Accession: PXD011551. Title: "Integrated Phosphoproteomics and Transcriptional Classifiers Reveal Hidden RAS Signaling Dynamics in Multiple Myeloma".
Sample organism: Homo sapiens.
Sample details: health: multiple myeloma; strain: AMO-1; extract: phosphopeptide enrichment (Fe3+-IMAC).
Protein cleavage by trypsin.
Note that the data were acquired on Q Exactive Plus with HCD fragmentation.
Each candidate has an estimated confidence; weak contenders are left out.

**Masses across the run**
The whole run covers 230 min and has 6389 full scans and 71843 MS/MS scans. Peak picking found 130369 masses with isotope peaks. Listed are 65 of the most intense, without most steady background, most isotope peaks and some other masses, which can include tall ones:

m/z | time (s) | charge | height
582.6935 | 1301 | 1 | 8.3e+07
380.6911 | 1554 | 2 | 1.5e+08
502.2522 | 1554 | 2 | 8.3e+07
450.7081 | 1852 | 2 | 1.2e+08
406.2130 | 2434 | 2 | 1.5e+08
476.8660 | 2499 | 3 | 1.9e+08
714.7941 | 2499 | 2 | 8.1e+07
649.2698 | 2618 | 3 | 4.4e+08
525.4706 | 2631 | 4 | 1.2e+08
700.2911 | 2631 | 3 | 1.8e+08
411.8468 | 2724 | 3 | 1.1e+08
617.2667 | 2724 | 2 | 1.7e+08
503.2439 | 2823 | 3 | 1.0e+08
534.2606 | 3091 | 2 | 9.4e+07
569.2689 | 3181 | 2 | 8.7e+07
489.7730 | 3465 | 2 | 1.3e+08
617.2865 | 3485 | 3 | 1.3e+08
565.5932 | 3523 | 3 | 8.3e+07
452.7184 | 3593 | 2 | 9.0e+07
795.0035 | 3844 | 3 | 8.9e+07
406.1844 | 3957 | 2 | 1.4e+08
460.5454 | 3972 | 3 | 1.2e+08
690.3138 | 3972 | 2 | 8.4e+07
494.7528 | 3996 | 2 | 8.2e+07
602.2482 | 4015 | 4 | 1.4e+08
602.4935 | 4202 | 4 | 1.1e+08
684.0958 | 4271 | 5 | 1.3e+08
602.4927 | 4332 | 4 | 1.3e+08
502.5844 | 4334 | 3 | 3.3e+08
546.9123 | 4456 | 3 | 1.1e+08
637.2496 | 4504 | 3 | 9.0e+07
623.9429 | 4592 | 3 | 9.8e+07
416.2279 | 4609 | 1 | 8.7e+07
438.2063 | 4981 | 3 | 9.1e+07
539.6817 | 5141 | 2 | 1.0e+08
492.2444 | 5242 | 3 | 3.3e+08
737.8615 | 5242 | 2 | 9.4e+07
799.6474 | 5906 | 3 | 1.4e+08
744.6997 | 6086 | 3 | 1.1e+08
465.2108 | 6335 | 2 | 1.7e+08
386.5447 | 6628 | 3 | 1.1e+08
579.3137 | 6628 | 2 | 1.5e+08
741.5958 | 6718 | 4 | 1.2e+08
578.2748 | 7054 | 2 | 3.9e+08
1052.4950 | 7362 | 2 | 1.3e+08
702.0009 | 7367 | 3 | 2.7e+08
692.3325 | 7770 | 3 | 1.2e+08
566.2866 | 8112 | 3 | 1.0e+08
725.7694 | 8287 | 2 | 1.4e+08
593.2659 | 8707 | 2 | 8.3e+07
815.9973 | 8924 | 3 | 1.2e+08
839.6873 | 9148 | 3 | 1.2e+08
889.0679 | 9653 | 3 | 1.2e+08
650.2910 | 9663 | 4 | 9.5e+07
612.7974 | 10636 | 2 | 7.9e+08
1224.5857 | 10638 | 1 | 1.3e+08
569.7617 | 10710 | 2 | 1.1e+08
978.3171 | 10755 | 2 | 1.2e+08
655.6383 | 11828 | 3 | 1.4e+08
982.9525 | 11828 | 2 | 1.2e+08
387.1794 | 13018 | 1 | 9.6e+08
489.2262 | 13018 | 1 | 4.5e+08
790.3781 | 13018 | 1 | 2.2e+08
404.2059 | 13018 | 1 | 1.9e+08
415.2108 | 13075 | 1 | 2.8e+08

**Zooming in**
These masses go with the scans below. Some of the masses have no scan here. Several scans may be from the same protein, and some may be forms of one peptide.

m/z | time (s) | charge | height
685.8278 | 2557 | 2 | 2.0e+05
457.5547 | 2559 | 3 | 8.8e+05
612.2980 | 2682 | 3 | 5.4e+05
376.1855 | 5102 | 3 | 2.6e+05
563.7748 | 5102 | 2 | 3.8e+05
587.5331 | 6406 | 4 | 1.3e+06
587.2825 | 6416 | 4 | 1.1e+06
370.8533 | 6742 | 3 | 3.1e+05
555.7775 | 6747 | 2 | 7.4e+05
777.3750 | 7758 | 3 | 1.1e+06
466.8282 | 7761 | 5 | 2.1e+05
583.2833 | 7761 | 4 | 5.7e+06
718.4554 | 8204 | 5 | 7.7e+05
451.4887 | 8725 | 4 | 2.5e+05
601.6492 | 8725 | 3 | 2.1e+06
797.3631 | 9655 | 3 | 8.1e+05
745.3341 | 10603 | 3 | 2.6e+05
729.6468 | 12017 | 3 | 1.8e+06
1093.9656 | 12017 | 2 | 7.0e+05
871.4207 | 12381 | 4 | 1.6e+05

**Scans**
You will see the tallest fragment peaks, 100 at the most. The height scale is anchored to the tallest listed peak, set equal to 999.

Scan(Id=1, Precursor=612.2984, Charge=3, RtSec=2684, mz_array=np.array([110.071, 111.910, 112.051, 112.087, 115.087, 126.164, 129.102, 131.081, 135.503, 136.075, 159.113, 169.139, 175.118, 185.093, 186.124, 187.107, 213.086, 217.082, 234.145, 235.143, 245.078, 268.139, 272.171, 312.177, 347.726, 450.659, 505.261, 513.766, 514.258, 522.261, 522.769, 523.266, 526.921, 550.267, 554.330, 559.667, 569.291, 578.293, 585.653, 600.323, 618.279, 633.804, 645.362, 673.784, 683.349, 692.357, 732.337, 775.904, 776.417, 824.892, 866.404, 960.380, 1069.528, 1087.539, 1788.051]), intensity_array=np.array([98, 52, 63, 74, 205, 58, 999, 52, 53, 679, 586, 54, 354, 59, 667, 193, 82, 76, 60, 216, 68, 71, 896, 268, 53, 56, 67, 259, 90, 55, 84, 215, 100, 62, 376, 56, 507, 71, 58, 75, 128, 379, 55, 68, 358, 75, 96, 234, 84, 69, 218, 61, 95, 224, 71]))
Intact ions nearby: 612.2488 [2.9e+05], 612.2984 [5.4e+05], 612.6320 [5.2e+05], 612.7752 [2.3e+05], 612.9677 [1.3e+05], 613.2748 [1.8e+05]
Peak identities:
mz,ion
175.12,y1
272.17,y2
618.28,y11^2+
732.34,y13^2+
824.89,y15^2+
550.27,y15^3+
187.11,b2
569.29,y11-H3PO4^2+
683.35,y13-H3PO4^2+
775.90,y15-H3PO4^2+
159.11,a2
112.09,R-NH3 immonium
Call: SVGKVEPSSQSPGRS(ph)PR
Reliability: 0.75
Could also be: SVGKVEPSSQS(ph)PGRSPR (prob. 0.10); something unlisted (prob. 0.15)
Protein: ELKS/Rab6-interacting/CAST family member 1 (ERC1, Q8IUD2)

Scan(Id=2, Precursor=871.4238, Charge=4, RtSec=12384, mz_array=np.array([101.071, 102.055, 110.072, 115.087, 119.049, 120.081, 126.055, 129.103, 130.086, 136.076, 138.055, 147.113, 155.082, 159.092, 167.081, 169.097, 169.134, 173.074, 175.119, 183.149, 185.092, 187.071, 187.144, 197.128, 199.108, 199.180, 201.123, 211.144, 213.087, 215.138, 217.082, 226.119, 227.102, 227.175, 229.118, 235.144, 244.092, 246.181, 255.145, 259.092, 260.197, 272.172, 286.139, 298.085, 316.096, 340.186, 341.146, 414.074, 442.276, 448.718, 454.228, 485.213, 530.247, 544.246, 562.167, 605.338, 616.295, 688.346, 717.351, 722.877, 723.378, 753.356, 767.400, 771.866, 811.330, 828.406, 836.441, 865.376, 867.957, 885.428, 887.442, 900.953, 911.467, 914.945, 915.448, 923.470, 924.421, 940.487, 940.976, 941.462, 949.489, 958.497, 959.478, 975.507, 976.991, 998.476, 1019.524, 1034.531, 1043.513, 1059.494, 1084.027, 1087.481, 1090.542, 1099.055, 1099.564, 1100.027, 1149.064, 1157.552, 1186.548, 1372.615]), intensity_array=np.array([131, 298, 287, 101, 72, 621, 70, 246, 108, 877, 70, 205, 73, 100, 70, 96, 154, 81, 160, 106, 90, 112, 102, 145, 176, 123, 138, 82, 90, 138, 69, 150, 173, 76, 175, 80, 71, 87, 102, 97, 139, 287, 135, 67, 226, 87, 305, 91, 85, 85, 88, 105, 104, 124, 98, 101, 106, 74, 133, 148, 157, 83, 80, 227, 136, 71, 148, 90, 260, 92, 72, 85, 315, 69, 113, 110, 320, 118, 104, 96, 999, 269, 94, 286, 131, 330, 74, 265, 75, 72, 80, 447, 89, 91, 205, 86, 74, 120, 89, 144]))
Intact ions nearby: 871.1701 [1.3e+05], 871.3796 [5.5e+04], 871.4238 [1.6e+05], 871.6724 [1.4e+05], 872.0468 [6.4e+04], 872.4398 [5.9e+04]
Peak identities:
mz,ion
175.12,y1
272.17,y2
442.28,y4
605.34,y5
975.51,y8
771.87,y12^2+
828.41,y13^2+
885.43,y14^2+
998.48,y16^2+
485.21,b4
811.33,b7
924.42,b8
1087.48,b9
544.25,b9^2+
1186.55,b10
1372.62,b12
255.15,y2-NH3
722.88,y12-H3PO4^2+
836.44,y14-H3PO4^2+
900.95,y15-H3PO4^2+
949.49,y16-H3PO4^2+
1034.53,y18-H3PO4^2+
1099.06,y19-H3PO4^2+
1059.49,a9
167.08,PS-H2O internal
183.15,LP-CO internal
185.09,PS internal
187.07,EG internal
199.11,PE-CO internal
201.12,DL-CO internal
211.14,LP internal
227.10,PE internal
229.12,DL internal
244.09,EN internal
286.14,VEG internal
340.19,LPE internal
341.15,PEN internal
454.23,LPEN internal
102.06,E immonium
110.07,H immonium
120.08,F immonium
136.08,Y immonium
159.09,W immonium
723.38,y12-H3PO4^2+ 13C
1099.56,y19-H3PO4^2+ 13C
Call: FEAHPNDLYVEGLPENIPFRS(ph)PSWYGIPR picked at isotope +2
Reliability: 0.98
Protein: General transcription factor II-I (GTF2I, P78347)

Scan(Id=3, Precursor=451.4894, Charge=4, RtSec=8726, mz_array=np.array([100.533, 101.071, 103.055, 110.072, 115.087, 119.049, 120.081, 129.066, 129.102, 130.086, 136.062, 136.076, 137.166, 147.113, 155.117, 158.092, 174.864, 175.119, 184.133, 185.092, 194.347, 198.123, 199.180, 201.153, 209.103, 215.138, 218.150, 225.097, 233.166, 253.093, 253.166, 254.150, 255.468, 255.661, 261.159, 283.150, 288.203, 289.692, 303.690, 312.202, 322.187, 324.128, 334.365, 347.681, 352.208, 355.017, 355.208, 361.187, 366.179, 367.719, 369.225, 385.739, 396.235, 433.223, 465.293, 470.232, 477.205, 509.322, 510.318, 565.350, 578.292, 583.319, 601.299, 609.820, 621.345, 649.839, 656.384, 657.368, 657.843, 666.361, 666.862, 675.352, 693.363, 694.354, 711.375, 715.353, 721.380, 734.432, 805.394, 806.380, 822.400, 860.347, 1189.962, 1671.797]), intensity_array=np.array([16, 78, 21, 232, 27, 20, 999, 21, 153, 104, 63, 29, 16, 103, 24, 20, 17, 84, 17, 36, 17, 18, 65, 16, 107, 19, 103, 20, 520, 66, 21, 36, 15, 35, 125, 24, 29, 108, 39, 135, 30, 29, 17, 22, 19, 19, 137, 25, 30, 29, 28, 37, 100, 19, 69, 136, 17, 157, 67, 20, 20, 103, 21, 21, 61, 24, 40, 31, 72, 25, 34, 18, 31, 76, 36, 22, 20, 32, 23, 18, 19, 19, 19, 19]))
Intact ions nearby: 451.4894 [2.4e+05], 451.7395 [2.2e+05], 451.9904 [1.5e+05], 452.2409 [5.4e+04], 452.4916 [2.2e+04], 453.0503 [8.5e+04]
Peak identities:
mz,ion
147.11,y1
218.15,y2
355.21,y3
470.23,y4
583.32,y5
711.38,y6
715.35,y12^2+
261.16,b2
129.10,y1-H2O
130.09,y1-NH3
693.36,y6-H2O
694.35,y6-NH3
347.68,y6-NH3^2+
822.40,y7-NH3
609.82,y11-H3PO4^2+
666.36,y12-H3PO4^2+
233.17,a2
209.10,HA internal
225.10,DH-CO internal
253.09,DH internal
324.13,DHA internal
366.18,IDH internal
101.07,Q immonium
110.07,H immonium
120.08,F immonium
666.86,y12-H3PO4^2+ 13C
Call: LFIIRGS(ph)PQQIDHAK
Reliability: 0.99
Protein: Far upstream element-binding protein 2 (KHSRP, Q92945)

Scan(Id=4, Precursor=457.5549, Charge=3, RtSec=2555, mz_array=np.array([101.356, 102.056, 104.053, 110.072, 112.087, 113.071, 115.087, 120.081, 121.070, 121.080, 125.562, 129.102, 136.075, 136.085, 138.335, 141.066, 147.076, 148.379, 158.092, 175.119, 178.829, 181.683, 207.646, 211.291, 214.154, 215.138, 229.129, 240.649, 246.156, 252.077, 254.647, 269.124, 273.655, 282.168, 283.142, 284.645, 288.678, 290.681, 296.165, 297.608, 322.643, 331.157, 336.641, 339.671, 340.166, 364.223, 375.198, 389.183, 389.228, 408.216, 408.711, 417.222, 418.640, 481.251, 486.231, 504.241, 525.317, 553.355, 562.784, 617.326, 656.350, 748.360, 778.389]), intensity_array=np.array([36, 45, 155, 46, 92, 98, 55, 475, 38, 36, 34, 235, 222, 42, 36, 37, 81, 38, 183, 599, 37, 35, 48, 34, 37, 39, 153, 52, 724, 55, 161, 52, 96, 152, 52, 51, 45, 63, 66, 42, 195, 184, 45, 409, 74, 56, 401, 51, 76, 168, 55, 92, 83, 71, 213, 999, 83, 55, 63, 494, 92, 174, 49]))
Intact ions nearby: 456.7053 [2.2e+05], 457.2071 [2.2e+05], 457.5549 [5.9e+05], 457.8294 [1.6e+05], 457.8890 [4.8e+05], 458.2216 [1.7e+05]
Peak identities:
mz,ion
175.12,y1
246.16,y2
375.20,y3
504.24,y4
617.33,y5
748.36,y6
129.10,b2^2+
158.09,y1-NH3
229.13,y2-NH3
486.23,y4-H2O
525.32,b5-H3PO4
656.35,b6-H3PO4
102.06,E immonium
104.05,M immonium
112.09,R-NH3 immonium
Call: KKS(ph)AQMLEEAR
Reliability: 0.99
Protein: ELKS/Rab6-interacting/CAST family member 1 (ERC1, Q8IUD2)

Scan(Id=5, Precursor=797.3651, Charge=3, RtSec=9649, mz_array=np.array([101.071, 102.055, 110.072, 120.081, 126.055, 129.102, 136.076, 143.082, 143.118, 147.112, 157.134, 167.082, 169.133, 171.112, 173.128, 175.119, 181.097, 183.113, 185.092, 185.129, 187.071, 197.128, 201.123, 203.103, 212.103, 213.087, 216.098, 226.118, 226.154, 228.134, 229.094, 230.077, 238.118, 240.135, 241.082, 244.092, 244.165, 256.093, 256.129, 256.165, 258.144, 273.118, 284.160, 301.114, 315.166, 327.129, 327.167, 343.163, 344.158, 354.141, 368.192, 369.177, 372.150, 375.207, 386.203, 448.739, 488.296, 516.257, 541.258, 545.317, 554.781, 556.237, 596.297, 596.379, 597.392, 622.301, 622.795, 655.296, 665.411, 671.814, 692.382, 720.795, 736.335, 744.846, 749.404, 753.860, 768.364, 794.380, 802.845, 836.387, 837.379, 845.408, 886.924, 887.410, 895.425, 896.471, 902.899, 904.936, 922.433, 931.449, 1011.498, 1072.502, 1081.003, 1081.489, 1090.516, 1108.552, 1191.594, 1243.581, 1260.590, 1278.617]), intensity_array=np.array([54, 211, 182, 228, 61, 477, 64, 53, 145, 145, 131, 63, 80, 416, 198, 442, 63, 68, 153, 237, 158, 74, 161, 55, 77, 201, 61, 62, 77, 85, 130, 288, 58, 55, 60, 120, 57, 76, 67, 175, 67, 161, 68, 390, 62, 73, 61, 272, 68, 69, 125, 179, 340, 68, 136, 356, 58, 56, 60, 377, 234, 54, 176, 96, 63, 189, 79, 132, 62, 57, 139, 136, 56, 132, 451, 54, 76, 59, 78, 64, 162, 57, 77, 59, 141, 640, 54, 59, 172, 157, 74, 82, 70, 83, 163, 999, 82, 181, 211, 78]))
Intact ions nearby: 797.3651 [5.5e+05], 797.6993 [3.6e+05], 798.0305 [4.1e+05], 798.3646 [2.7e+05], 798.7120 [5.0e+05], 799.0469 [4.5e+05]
Peak identities:
mz,ion
175.12,y1
488.30,y4
545.32,y5
692.38,y6
749.40,y7
375.21,y7^2+
896.47,y8
448.74,y8^2+
1011.50,y9
1108.55,y10
554.78,y10^2+
802.85,y14^2+
902.90,y16^2+
171.11,b2
228.13,b3
343.16,b4
1191.59,y11-H3PO4
596.30,y11-H3PO4^2+
1278.62,y12-H3PO4
753.86,y14-H3PO4^2+
143.12,a2
315.17,a4
230.08,GGD internal
244.09,GDA internal
301.11,GGDA internal
101.07,Q immonium
120.08,F immonium
Call: IGGDAATTVNNST(ph)PDFGFGGQKR
Reliability: 0.98
Protein: Far upstream element-binding protein 2 (KHSRP, Q92945)

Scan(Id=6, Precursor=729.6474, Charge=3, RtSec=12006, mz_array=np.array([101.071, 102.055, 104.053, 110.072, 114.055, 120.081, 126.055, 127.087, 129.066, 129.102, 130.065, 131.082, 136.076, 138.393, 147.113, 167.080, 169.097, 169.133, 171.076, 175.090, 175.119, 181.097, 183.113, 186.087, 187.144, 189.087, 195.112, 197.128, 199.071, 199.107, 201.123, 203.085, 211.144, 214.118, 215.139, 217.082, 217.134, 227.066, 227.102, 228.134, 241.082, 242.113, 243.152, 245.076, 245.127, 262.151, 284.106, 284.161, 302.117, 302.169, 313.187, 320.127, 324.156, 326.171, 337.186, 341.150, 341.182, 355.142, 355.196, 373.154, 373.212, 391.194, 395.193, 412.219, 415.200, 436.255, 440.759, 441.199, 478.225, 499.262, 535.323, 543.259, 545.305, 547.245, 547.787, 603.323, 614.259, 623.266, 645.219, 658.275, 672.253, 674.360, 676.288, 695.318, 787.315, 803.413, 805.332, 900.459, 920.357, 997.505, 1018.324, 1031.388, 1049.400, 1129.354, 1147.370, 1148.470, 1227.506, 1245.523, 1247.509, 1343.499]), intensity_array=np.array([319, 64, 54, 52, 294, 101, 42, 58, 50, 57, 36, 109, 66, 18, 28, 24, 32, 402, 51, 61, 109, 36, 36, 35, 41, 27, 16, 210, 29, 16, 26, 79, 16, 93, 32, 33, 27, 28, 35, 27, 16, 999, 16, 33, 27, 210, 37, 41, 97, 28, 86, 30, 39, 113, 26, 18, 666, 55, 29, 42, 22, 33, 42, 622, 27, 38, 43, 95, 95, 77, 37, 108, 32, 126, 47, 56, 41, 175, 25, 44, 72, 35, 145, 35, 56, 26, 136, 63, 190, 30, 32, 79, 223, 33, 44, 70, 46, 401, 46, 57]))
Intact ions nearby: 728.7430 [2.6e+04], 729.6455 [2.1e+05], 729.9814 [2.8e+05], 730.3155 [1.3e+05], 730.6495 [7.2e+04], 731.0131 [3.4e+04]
Peak identities:
mz,ion
175.12,y1
262.15,y2
391.19,y3
478.23,y4
645.22,y5
1147.37,y9
1343.50,y11
672.25,y11^2+
114.06,b1
242.11,b2
341.18,b3
412.22,b4
543.26,b5
245.13,y2-NH3
547.25,y5-H3PO4
676.29,y6-H3PO4
805.33,y7-H3PO4
920.36,y8-H3PO4
1049.40,y9-H3PO4
1148.47,y10-H3PO4
1245.52,y11-H3PO4
623.27,y11-H3PO4^2+
324.16,b3-NH3
395.19,b4-NH3
214.12,a2
313.19,a3
169.13,PV-CO internal
171.08,ST-H2O internal
175.09,AM-CO internal
187.14,TL-CO internal
189.09,ST internal
197.13,PV internal
199.07,SE-H2O internal
203.09,AM internal
211.14,LP internal
215.14,TL internal
217.08,SE internal
227.07,ED-H2O internal
228.13,QV internal
245.08,ED internal
284.16,STL-H2O internal
302.12,MST-H2O internal
302.17,STL internal
320.13,MST internal
326.17,PVE internal
441.20,PVED internal
101.07,Q immonium
102.06,E immonium
104.05,M immonium
Call: (ac)-AQVAMSTLPVEDEES(ph)SESR
Reliability: 0.98
Protein: General transcription factor II-I (GTF2I, P78347)

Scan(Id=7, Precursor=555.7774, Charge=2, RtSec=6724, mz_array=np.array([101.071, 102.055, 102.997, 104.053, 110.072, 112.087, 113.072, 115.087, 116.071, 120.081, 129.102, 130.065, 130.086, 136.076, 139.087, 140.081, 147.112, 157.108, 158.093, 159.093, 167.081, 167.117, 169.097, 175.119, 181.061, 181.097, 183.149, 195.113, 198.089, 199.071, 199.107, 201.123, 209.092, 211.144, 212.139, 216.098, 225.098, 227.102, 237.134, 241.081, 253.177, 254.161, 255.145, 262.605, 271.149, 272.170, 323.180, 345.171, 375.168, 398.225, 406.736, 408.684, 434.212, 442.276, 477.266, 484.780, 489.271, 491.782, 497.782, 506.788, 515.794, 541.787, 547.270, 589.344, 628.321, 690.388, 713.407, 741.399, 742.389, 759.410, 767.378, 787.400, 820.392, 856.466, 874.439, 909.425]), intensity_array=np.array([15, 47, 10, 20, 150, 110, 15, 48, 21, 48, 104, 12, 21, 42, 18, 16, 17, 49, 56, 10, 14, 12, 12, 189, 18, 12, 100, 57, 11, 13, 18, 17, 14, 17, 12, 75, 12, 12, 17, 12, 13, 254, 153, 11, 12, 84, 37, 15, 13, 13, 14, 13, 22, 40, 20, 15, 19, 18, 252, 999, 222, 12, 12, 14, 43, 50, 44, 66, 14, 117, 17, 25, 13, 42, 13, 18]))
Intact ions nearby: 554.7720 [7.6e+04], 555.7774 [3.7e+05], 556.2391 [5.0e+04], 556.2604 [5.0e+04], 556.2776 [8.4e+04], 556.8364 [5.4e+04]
Peak identities:
mz,ion
175.12,y1
272.17,y2
442.28,y4
589.34,y5
690.39,y6
254.16,b2
157.11,y1-H2O
158.09,y1-NH3
255.15,y2-NH3
759.41,y7-H3PO4
856.47,y8-H3PO4
237.13,b2-NH3
323.18,b3-H3PO4
628.32,b6-H3PO4
741.40,b7-H3PO4
506.79,precursor-H3PO4^2+
183.15,IP-CO internal
211.14,IP internal
112.09,R-NH3 immonium
120.08,F immonium
Call: RPS(ph)TFGIPR
Reliability: 0.98
Protein: General transcription factor II-I (GTF2I, P78347)

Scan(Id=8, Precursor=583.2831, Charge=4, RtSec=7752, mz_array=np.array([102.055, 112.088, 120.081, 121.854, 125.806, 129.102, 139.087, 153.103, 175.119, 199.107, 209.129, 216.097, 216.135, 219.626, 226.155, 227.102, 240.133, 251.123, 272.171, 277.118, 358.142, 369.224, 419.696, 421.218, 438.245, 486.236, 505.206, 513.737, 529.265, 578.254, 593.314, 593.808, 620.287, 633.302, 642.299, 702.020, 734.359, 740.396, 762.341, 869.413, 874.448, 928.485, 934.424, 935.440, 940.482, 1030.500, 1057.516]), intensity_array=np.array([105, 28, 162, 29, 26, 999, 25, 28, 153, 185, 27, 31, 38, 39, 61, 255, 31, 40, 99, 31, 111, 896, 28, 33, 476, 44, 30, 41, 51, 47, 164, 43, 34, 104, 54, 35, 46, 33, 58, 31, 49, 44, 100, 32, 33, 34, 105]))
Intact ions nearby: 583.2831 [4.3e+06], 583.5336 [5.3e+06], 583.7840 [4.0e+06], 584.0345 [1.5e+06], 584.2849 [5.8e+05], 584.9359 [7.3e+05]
Peak identities:
mz,ion
175.12,y1
272.17,y2
369.22,y3
251.12,y6^3+
419.70,y7^2+
513.74,y9^2+
578.25,y10^2+
642.30,y11^2+
734.36,y13^2+
226.16,b2
486.24,b4
633.30,b5
762.34,b6
934.42,b8
438.25,y4-H3PO4
219.63,y4-H3PO4^2+
740.40,y7-H3PO4
928.49,y9-H3PO4
1057.52,y10-H3PO4
529.27,y10-H3PO4^2+
593.31,y11-H3PO4^2+
209.13,b2-NH3
1030.50,b9-NH3
199.11,PE-CO internal
216.14,SK internal
227.10,PE internal
277.12,FE internal
358.14,PEM internal
102.06,E immonium
112.09,R-NH3 immonium
120.08,F immonium
Call: KPEMFETAIKESTSSKS(ph)PPR
Reliability: 0.98
Protein: General transcription factor II-I (GTF2I, P78347)

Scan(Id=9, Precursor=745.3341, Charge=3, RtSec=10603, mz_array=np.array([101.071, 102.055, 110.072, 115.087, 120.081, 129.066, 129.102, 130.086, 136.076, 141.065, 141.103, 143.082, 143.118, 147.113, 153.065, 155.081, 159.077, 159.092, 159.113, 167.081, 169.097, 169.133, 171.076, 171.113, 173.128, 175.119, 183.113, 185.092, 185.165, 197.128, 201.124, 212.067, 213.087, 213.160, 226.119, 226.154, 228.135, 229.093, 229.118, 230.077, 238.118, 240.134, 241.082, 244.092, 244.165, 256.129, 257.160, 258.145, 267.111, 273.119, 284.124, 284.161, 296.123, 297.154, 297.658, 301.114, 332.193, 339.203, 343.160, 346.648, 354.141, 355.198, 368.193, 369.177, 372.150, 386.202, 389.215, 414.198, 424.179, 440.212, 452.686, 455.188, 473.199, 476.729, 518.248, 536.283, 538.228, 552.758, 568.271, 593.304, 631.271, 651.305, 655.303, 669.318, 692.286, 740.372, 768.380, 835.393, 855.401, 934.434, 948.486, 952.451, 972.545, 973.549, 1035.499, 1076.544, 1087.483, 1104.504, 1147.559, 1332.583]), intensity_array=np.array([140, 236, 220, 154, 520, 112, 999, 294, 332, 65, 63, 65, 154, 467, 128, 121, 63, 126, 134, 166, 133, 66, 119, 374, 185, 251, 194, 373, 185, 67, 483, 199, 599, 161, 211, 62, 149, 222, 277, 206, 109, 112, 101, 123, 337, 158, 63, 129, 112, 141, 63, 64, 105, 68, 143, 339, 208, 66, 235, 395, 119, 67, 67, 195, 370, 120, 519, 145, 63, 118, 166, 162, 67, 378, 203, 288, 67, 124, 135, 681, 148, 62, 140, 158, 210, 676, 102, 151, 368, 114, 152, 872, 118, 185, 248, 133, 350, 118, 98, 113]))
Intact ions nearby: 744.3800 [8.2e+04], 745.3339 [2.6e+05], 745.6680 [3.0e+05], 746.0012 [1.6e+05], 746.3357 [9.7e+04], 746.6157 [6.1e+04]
Relative to scan 5, the neutral mass is about 156.09 Da lighter. Shared peaks include scan 5's b2, b3 and b4. Shifted by that mass, divided by the ion's charge: that scan's y5 to 389.22 (y4 here), y6 to 536.28 (y5 here), y7 to 593.30 (y6 here), y7^2+ to 297.15 (y6^2+ here), y8 to 740.37 (y7 here).
Peak identities:
mz,ion
147.11,y1
332.19,y3
389.22,y4
536.28,y5
593.30,y6
297.15,y6^2+
740.37,y7
855.40,y8
952.45,y9
476.73,y9^2+
171.11,b2
228.14,b3
343.16,b4
414.20,b5
129.10,y1-H2O
130.09,y1-NH3
257.16,y2-H2O
258.15,y2-NH3
934.43,y9-H2O
518.25,y10-H3PO4^2+
568.27,b7-H2O
669.32,b8-H2O
143.12,a2
386.20,a5
230.08,GGD internal
244.09,GDA internal
301.11,GGDA internal
101.07,Q immonium
120.08,F immonium
Call: IGGDAATTVNNST(ph)PDFGFGGQK
Reliability: 0.90
Could also be: IGGDAATTVNNS(ph)TPDFGFGGQK (prob. 0.05)
Protein: Far upstream element-binding protein 2 (KHSRP, Q92945)

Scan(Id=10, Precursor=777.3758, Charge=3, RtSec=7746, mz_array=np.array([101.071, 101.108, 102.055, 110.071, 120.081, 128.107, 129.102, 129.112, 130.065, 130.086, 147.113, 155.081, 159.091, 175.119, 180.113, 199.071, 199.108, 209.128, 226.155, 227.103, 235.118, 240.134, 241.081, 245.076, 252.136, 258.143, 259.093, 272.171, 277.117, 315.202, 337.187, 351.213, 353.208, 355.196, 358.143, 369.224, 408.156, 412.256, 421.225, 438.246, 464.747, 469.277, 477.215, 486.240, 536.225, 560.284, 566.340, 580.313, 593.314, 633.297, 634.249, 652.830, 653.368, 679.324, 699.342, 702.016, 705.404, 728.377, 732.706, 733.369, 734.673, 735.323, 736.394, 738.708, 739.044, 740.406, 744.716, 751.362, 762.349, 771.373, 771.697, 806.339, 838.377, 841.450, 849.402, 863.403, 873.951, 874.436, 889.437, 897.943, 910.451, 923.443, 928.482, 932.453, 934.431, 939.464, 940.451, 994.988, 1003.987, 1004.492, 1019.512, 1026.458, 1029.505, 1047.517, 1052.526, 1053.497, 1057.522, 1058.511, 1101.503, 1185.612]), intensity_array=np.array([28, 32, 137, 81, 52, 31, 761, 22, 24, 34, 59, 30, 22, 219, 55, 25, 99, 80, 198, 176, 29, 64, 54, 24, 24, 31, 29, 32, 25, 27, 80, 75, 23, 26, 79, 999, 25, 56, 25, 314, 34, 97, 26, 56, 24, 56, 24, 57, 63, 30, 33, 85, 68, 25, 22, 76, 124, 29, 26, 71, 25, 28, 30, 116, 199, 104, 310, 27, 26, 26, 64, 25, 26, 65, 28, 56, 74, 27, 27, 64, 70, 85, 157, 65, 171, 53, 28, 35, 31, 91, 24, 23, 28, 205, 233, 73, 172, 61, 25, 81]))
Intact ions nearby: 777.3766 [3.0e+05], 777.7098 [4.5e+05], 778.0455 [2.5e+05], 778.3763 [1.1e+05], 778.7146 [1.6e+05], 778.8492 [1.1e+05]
The same neutral mass as scan 8, in a different charge state and at about the same time. Shared peaks include scan 8's b2, b4, b5, b6, b8, y1, y2 and y3.
Peak identities:
mz,ion
175.12,y1
272.17,y2
369.22,y3
536.23,y4
751.36,y6
838.38,y7
1026.46,y9
849.40,y15^2+
1101.50,y19^2+
734.67,y19^3+
226.16,b2
355.20,b3
486.24,b4
633.30,b5
762.35,b6
863.40,b7
934.43,b8
1047.52,b9
652.83,b11^2+
897.94,b16^2+
351.21,y3-H2O
438.25,y4-H3PO4
566.34,y5-H3PO4
653.37,y6-H3PO4
740.41,y7-H3PO4
841.45,y8-H3PO4
421.23,y8-H3PO4^2+
928.48,y9-H3PO4
464.75,y9-H3PO4^2+
1057.52,y10-H3PO4
1185.61,y11-H3PO4
593.31,y11-H3PO4^2+
873.95,y16-H3PO4^2+
939.46,y17-H3PO4^2+
1003.99,y18-H3PO4^2+
1052.53,y19-H3PO4^2+
209.13,b2-NH3
337.19,b3-H2O
1029.51,b9-H2O
889.44,b16-NH3^2+
932.45,b17-H3PO4^2+
101.11,a1
744.72,precursor-H3PO4^3+
771.37,precursor-H2O^3+
771.70,precursor-NH3^3+
199.11,PE-CO internal
227.10,PE internal
240.13,KE-H2O internal
258.14,KE internal
277.12,FE internal
358.14,PEM internal
408.16,EMF internal
634.25,PEMFE internal
102.06,E immonium
120.08,F immonium
129.11,R immonium
Call: KPEMFETAIKESTSSKS(ph)PPR
Reliability: 0.99
Protein: General transcription factor II-I (GTF2I, P78347)

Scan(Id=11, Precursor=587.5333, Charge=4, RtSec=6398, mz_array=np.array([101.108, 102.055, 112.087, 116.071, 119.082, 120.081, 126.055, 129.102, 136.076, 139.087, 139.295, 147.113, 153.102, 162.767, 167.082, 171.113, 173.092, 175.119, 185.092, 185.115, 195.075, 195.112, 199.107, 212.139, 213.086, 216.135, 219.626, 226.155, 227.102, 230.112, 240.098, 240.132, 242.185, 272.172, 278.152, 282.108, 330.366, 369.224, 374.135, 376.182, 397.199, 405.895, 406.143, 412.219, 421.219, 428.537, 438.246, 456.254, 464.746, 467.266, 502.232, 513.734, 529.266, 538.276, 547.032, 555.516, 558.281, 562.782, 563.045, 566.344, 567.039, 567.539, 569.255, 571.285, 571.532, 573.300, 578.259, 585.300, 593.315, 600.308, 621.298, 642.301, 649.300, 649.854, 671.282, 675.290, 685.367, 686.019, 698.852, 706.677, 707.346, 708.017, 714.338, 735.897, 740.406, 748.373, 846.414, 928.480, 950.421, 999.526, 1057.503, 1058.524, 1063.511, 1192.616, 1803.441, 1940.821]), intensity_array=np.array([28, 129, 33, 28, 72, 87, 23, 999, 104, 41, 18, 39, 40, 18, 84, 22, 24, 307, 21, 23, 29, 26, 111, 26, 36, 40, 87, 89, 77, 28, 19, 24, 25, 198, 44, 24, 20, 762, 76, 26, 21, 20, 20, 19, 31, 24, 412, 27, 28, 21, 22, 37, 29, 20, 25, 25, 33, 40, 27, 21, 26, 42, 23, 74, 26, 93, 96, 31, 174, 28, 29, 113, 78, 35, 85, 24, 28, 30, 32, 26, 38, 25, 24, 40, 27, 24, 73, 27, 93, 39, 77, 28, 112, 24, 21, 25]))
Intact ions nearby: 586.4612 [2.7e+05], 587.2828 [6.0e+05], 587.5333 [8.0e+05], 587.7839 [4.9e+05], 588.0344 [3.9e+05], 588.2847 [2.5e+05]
Peak identities:
mz,ion
175.12,y1
272.17,y2
369.22,y3
185.12,y3^2+
376.18,y6^2+
513.73,y9^2+
578.26,y10^2+
642.30,y11^2+
428.54,y11^3+
698.85,y12^2+
226.16,b2
502.23,b4
649.30,b5
950.42,b8
1063.51,b9
438.25,y4-H3PO4
219.63,y4-H3PO4^2+
566.34,y5-H3PO4
740.41,y7-H3PO4
928.48,y9-H3PO4
464.75,y9-H3PO4^2+
529.27,y10-H3PO4^2+
569.26,y10-H2O^2+
593.32,y11-H3PO4^2+
649.85,y12-H3PO4^2+
735.90,y14-H3PO4^2+
585.30,b5-CH4SO
101.11,a1
562.78,precursor-H3PO4^4+
571.29,precursor-CH4SO^4+
173.09,TA internal
195.11,PP internal
199.11,PE-CO internal
216.14,SK internal
227.10,PE internal
242.19,IK internal
374.14,PEM(ox) internal
102.06,E immonium
112.09,R-NH3 immonium
120.08,F immonium
571.53,precursor-CH4SO^4+ 13C
Call: KPEM(ox)FETAIKESTSSKS(ph)PPR picked at isotope +1
Reliability: 0.98
Protein: General transcription factor II-I (GTF2I, P78347)

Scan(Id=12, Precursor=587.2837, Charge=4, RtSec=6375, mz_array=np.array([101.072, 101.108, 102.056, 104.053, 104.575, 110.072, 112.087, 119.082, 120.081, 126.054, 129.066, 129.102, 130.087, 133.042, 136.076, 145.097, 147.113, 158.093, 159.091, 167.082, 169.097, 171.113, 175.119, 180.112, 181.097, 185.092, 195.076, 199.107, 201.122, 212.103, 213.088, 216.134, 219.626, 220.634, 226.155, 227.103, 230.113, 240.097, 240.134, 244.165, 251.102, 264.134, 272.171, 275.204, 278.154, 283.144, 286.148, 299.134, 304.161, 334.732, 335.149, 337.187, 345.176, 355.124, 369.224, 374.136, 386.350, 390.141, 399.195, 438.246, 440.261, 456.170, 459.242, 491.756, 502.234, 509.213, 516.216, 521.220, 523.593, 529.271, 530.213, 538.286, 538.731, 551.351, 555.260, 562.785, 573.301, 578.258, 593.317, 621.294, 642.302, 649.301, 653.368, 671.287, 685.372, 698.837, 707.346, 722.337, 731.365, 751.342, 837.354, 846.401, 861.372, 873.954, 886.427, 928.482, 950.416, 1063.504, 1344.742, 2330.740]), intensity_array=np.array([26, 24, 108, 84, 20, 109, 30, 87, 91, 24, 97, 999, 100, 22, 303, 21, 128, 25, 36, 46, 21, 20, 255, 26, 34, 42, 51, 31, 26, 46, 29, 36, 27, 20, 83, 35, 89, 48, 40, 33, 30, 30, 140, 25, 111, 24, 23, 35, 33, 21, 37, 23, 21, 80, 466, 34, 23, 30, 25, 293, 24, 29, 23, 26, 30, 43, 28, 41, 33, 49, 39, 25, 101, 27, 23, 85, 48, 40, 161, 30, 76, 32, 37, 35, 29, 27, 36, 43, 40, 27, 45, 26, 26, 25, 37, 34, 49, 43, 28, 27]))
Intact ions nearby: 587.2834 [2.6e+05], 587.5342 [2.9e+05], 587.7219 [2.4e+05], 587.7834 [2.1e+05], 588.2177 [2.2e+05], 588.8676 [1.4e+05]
Against scan 10, this peptide measures about 16.00 Da heavier. Shared peaks include that scan's b2, y1, y2 and y3. Shifted by that mass: that scan's b4 to 502.23, b5 to 649.30, b8 to 950.42, b9 to 1063.50.
Peak identities:
mz,ion
175.12,y1
272.17,y2
369.22,y3
751.34,y6
578.26,y10^2+
642.30,y11^2+
698.84,y12^2+
523.59,y14^3+
555.26,y19^4+
226.16,b2
502.23,b4
649.30,b5
950.42,b8
1063.50,b9
158.09,y1-NH3
438.25,y4-H3PO4
219.63,y4-H3PO4^2+
653.37,y6-H3PO4
928.48,y9-H3PO4
529.27,y10-H3PO4^2+
593.32,y11-H3PO4^2+
685.37,y13-H3PO4^2+
873.95,y16-H3PO4^2+
104.58,b2-H2O^2+
337.19,b3-H2O
169.10,b3-H2O^2+
861.37,b7-H2O
886.43,b8-CH4SO
101.11,a1
562.79,precursor-H3PO4^4+
345.18,KES internal
374.14,PEM(ox) internal
102.06,E immonium
104.05,M immonium
112.09,R-NH3 immonium
120.08,F immonium
Call: KPEM(ox)FETAIKESTSSKS(ph)PPR
Reliability: 0.99
Protein: General transcription factor II-I (GTF2I, P78347)

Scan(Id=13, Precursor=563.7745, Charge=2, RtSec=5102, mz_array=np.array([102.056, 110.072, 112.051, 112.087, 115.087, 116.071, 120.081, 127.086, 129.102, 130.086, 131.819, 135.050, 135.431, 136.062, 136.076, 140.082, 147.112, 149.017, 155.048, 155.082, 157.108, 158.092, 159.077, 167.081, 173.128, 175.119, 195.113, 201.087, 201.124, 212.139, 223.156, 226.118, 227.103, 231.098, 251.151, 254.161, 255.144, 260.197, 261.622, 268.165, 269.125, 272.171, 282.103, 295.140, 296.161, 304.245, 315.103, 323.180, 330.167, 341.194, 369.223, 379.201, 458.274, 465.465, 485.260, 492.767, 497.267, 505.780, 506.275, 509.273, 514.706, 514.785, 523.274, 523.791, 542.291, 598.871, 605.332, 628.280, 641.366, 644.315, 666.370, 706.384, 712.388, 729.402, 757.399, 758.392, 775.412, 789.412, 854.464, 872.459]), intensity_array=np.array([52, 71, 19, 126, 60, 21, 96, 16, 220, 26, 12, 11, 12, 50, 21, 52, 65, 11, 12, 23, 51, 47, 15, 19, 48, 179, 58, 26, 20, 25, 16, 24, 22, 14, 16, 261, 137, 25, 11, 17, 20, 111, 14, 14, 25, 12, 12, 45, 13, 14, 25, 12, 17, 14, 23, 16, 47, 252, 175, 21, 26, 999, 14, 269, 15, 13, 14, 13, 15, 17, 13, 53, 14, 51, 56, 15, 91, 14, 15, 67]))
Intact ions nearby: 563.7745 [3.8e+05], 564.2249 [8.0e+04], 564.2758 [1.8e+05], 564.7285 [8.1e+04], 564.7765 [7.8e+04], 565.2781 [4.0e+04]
Peak identities:
mz,ion
175.12,y1
272.17,y2
706.38,y6
254.16,b2
157.11,y1-H2O
158.09,y1-NH3
255.14,y2-NH3
775.41,y7-H3PO4
872.46,y8-H3PO4
323.18,b3-H3PO4
644.32,b6-H3PO4
757.40,b7-H3PO4
379.20,b7-H3PO4^2+
514.79,precursor-H3PO4^2+
268.17,GIP internal
112.09,R-NH3 immonium
136.08,Y immonium
Call: RPS(ph)TYGIPR
Reliability: 0.95
Protein: General transcription factor II-I (GTF2I, P78347)

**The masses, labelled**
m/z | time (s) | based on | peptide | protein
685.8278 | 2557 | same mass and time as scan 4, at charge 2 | KKS(ph)AQMLEEAR | ERC1
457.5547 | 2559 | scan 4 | KKS(ph)AQMLEEAR | ERC1
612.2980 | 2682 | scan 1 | SVGKVEPSSQSPGRS(ph)PR (site uncertain) | ERC1
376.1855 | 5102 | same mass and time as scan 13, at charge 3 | RPS(ph)TYGIPR | GTF2I
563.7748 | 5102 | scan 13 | RPS(ph)TYGIPR | GTF2I
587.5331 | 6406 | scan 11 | KPEM(ox)FETAIKESTSSKS(ph)PPR picked at isotope +1 | GTF2I
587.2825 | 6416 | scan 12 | KPEM(ox)FETAIKESTSSKS(ph)PPR | GTF2I
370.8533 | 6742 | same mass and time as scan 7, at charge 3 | RPS(ph)TFGIPR | GTF2I
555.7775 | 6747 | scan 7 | RPS(ph)TFGIPR | GTF2I
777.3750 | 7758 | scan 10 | KPEMFETAIKESTSSKS(ph)PPR | GTF2I
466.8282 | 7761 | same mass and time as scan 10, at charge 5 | KPEMFETAIKESTSSKS(ph)PPR | GTF2I
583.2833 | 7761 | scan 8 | KPEMFETAIKESTSSKS(ph)PPR | GTF2I
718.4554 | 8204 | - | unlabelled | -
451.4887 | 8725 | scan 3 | LFIIRGS(ph)PQQIDHAK | KHSRP
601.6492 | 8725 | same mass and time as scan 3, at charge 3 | LFIIRGS(ph)PQQIDHAK | KHSRP
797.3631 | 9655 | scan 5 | IGGDAATTVNNST(ph)PDFGFGGQKR | KHSRP
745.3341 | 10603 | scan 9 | IGGDAATTVNNST(ph)PDFGFGGQK (site uncertain) | KHSRP
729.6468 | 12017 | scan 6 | (ac)-AQVAMSTLPVEDEES(ph)SESR | GTF2I
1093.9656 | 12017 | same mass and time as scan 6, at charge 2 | (ac)-AQVAMSTLPVEDEES(ph)SESR | GTF2I
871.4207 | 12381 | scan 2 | FEAHPNDLYVEGLPENIPFRS(ph)PSWYGIPR picked at isotope +2 | GTF2I

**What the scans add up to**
- Scans 1 and 4: 2 peptides of ELKS/Rab6-interacting/CAST family member 1 (ERC1, Q8IUD2). These scans cover residues 7-23 and 805-815 of its 1116 residues.
- Scans 2, 6, 7, 8, 10, 11, 12 and 13: 5 peptides of General transcription factor II-I (GTF2I, P78347). These scans cover residues 2-20, 410-418, 495-523, 782-790 and 807-826 of its 998 residues.
- Scans 3, 5 and 9: 3 peptides of Far upstream element-binding protein 2 (KHSRP, Q92945). These scans cover residues 88-110 and 474-488 of its 711 residues.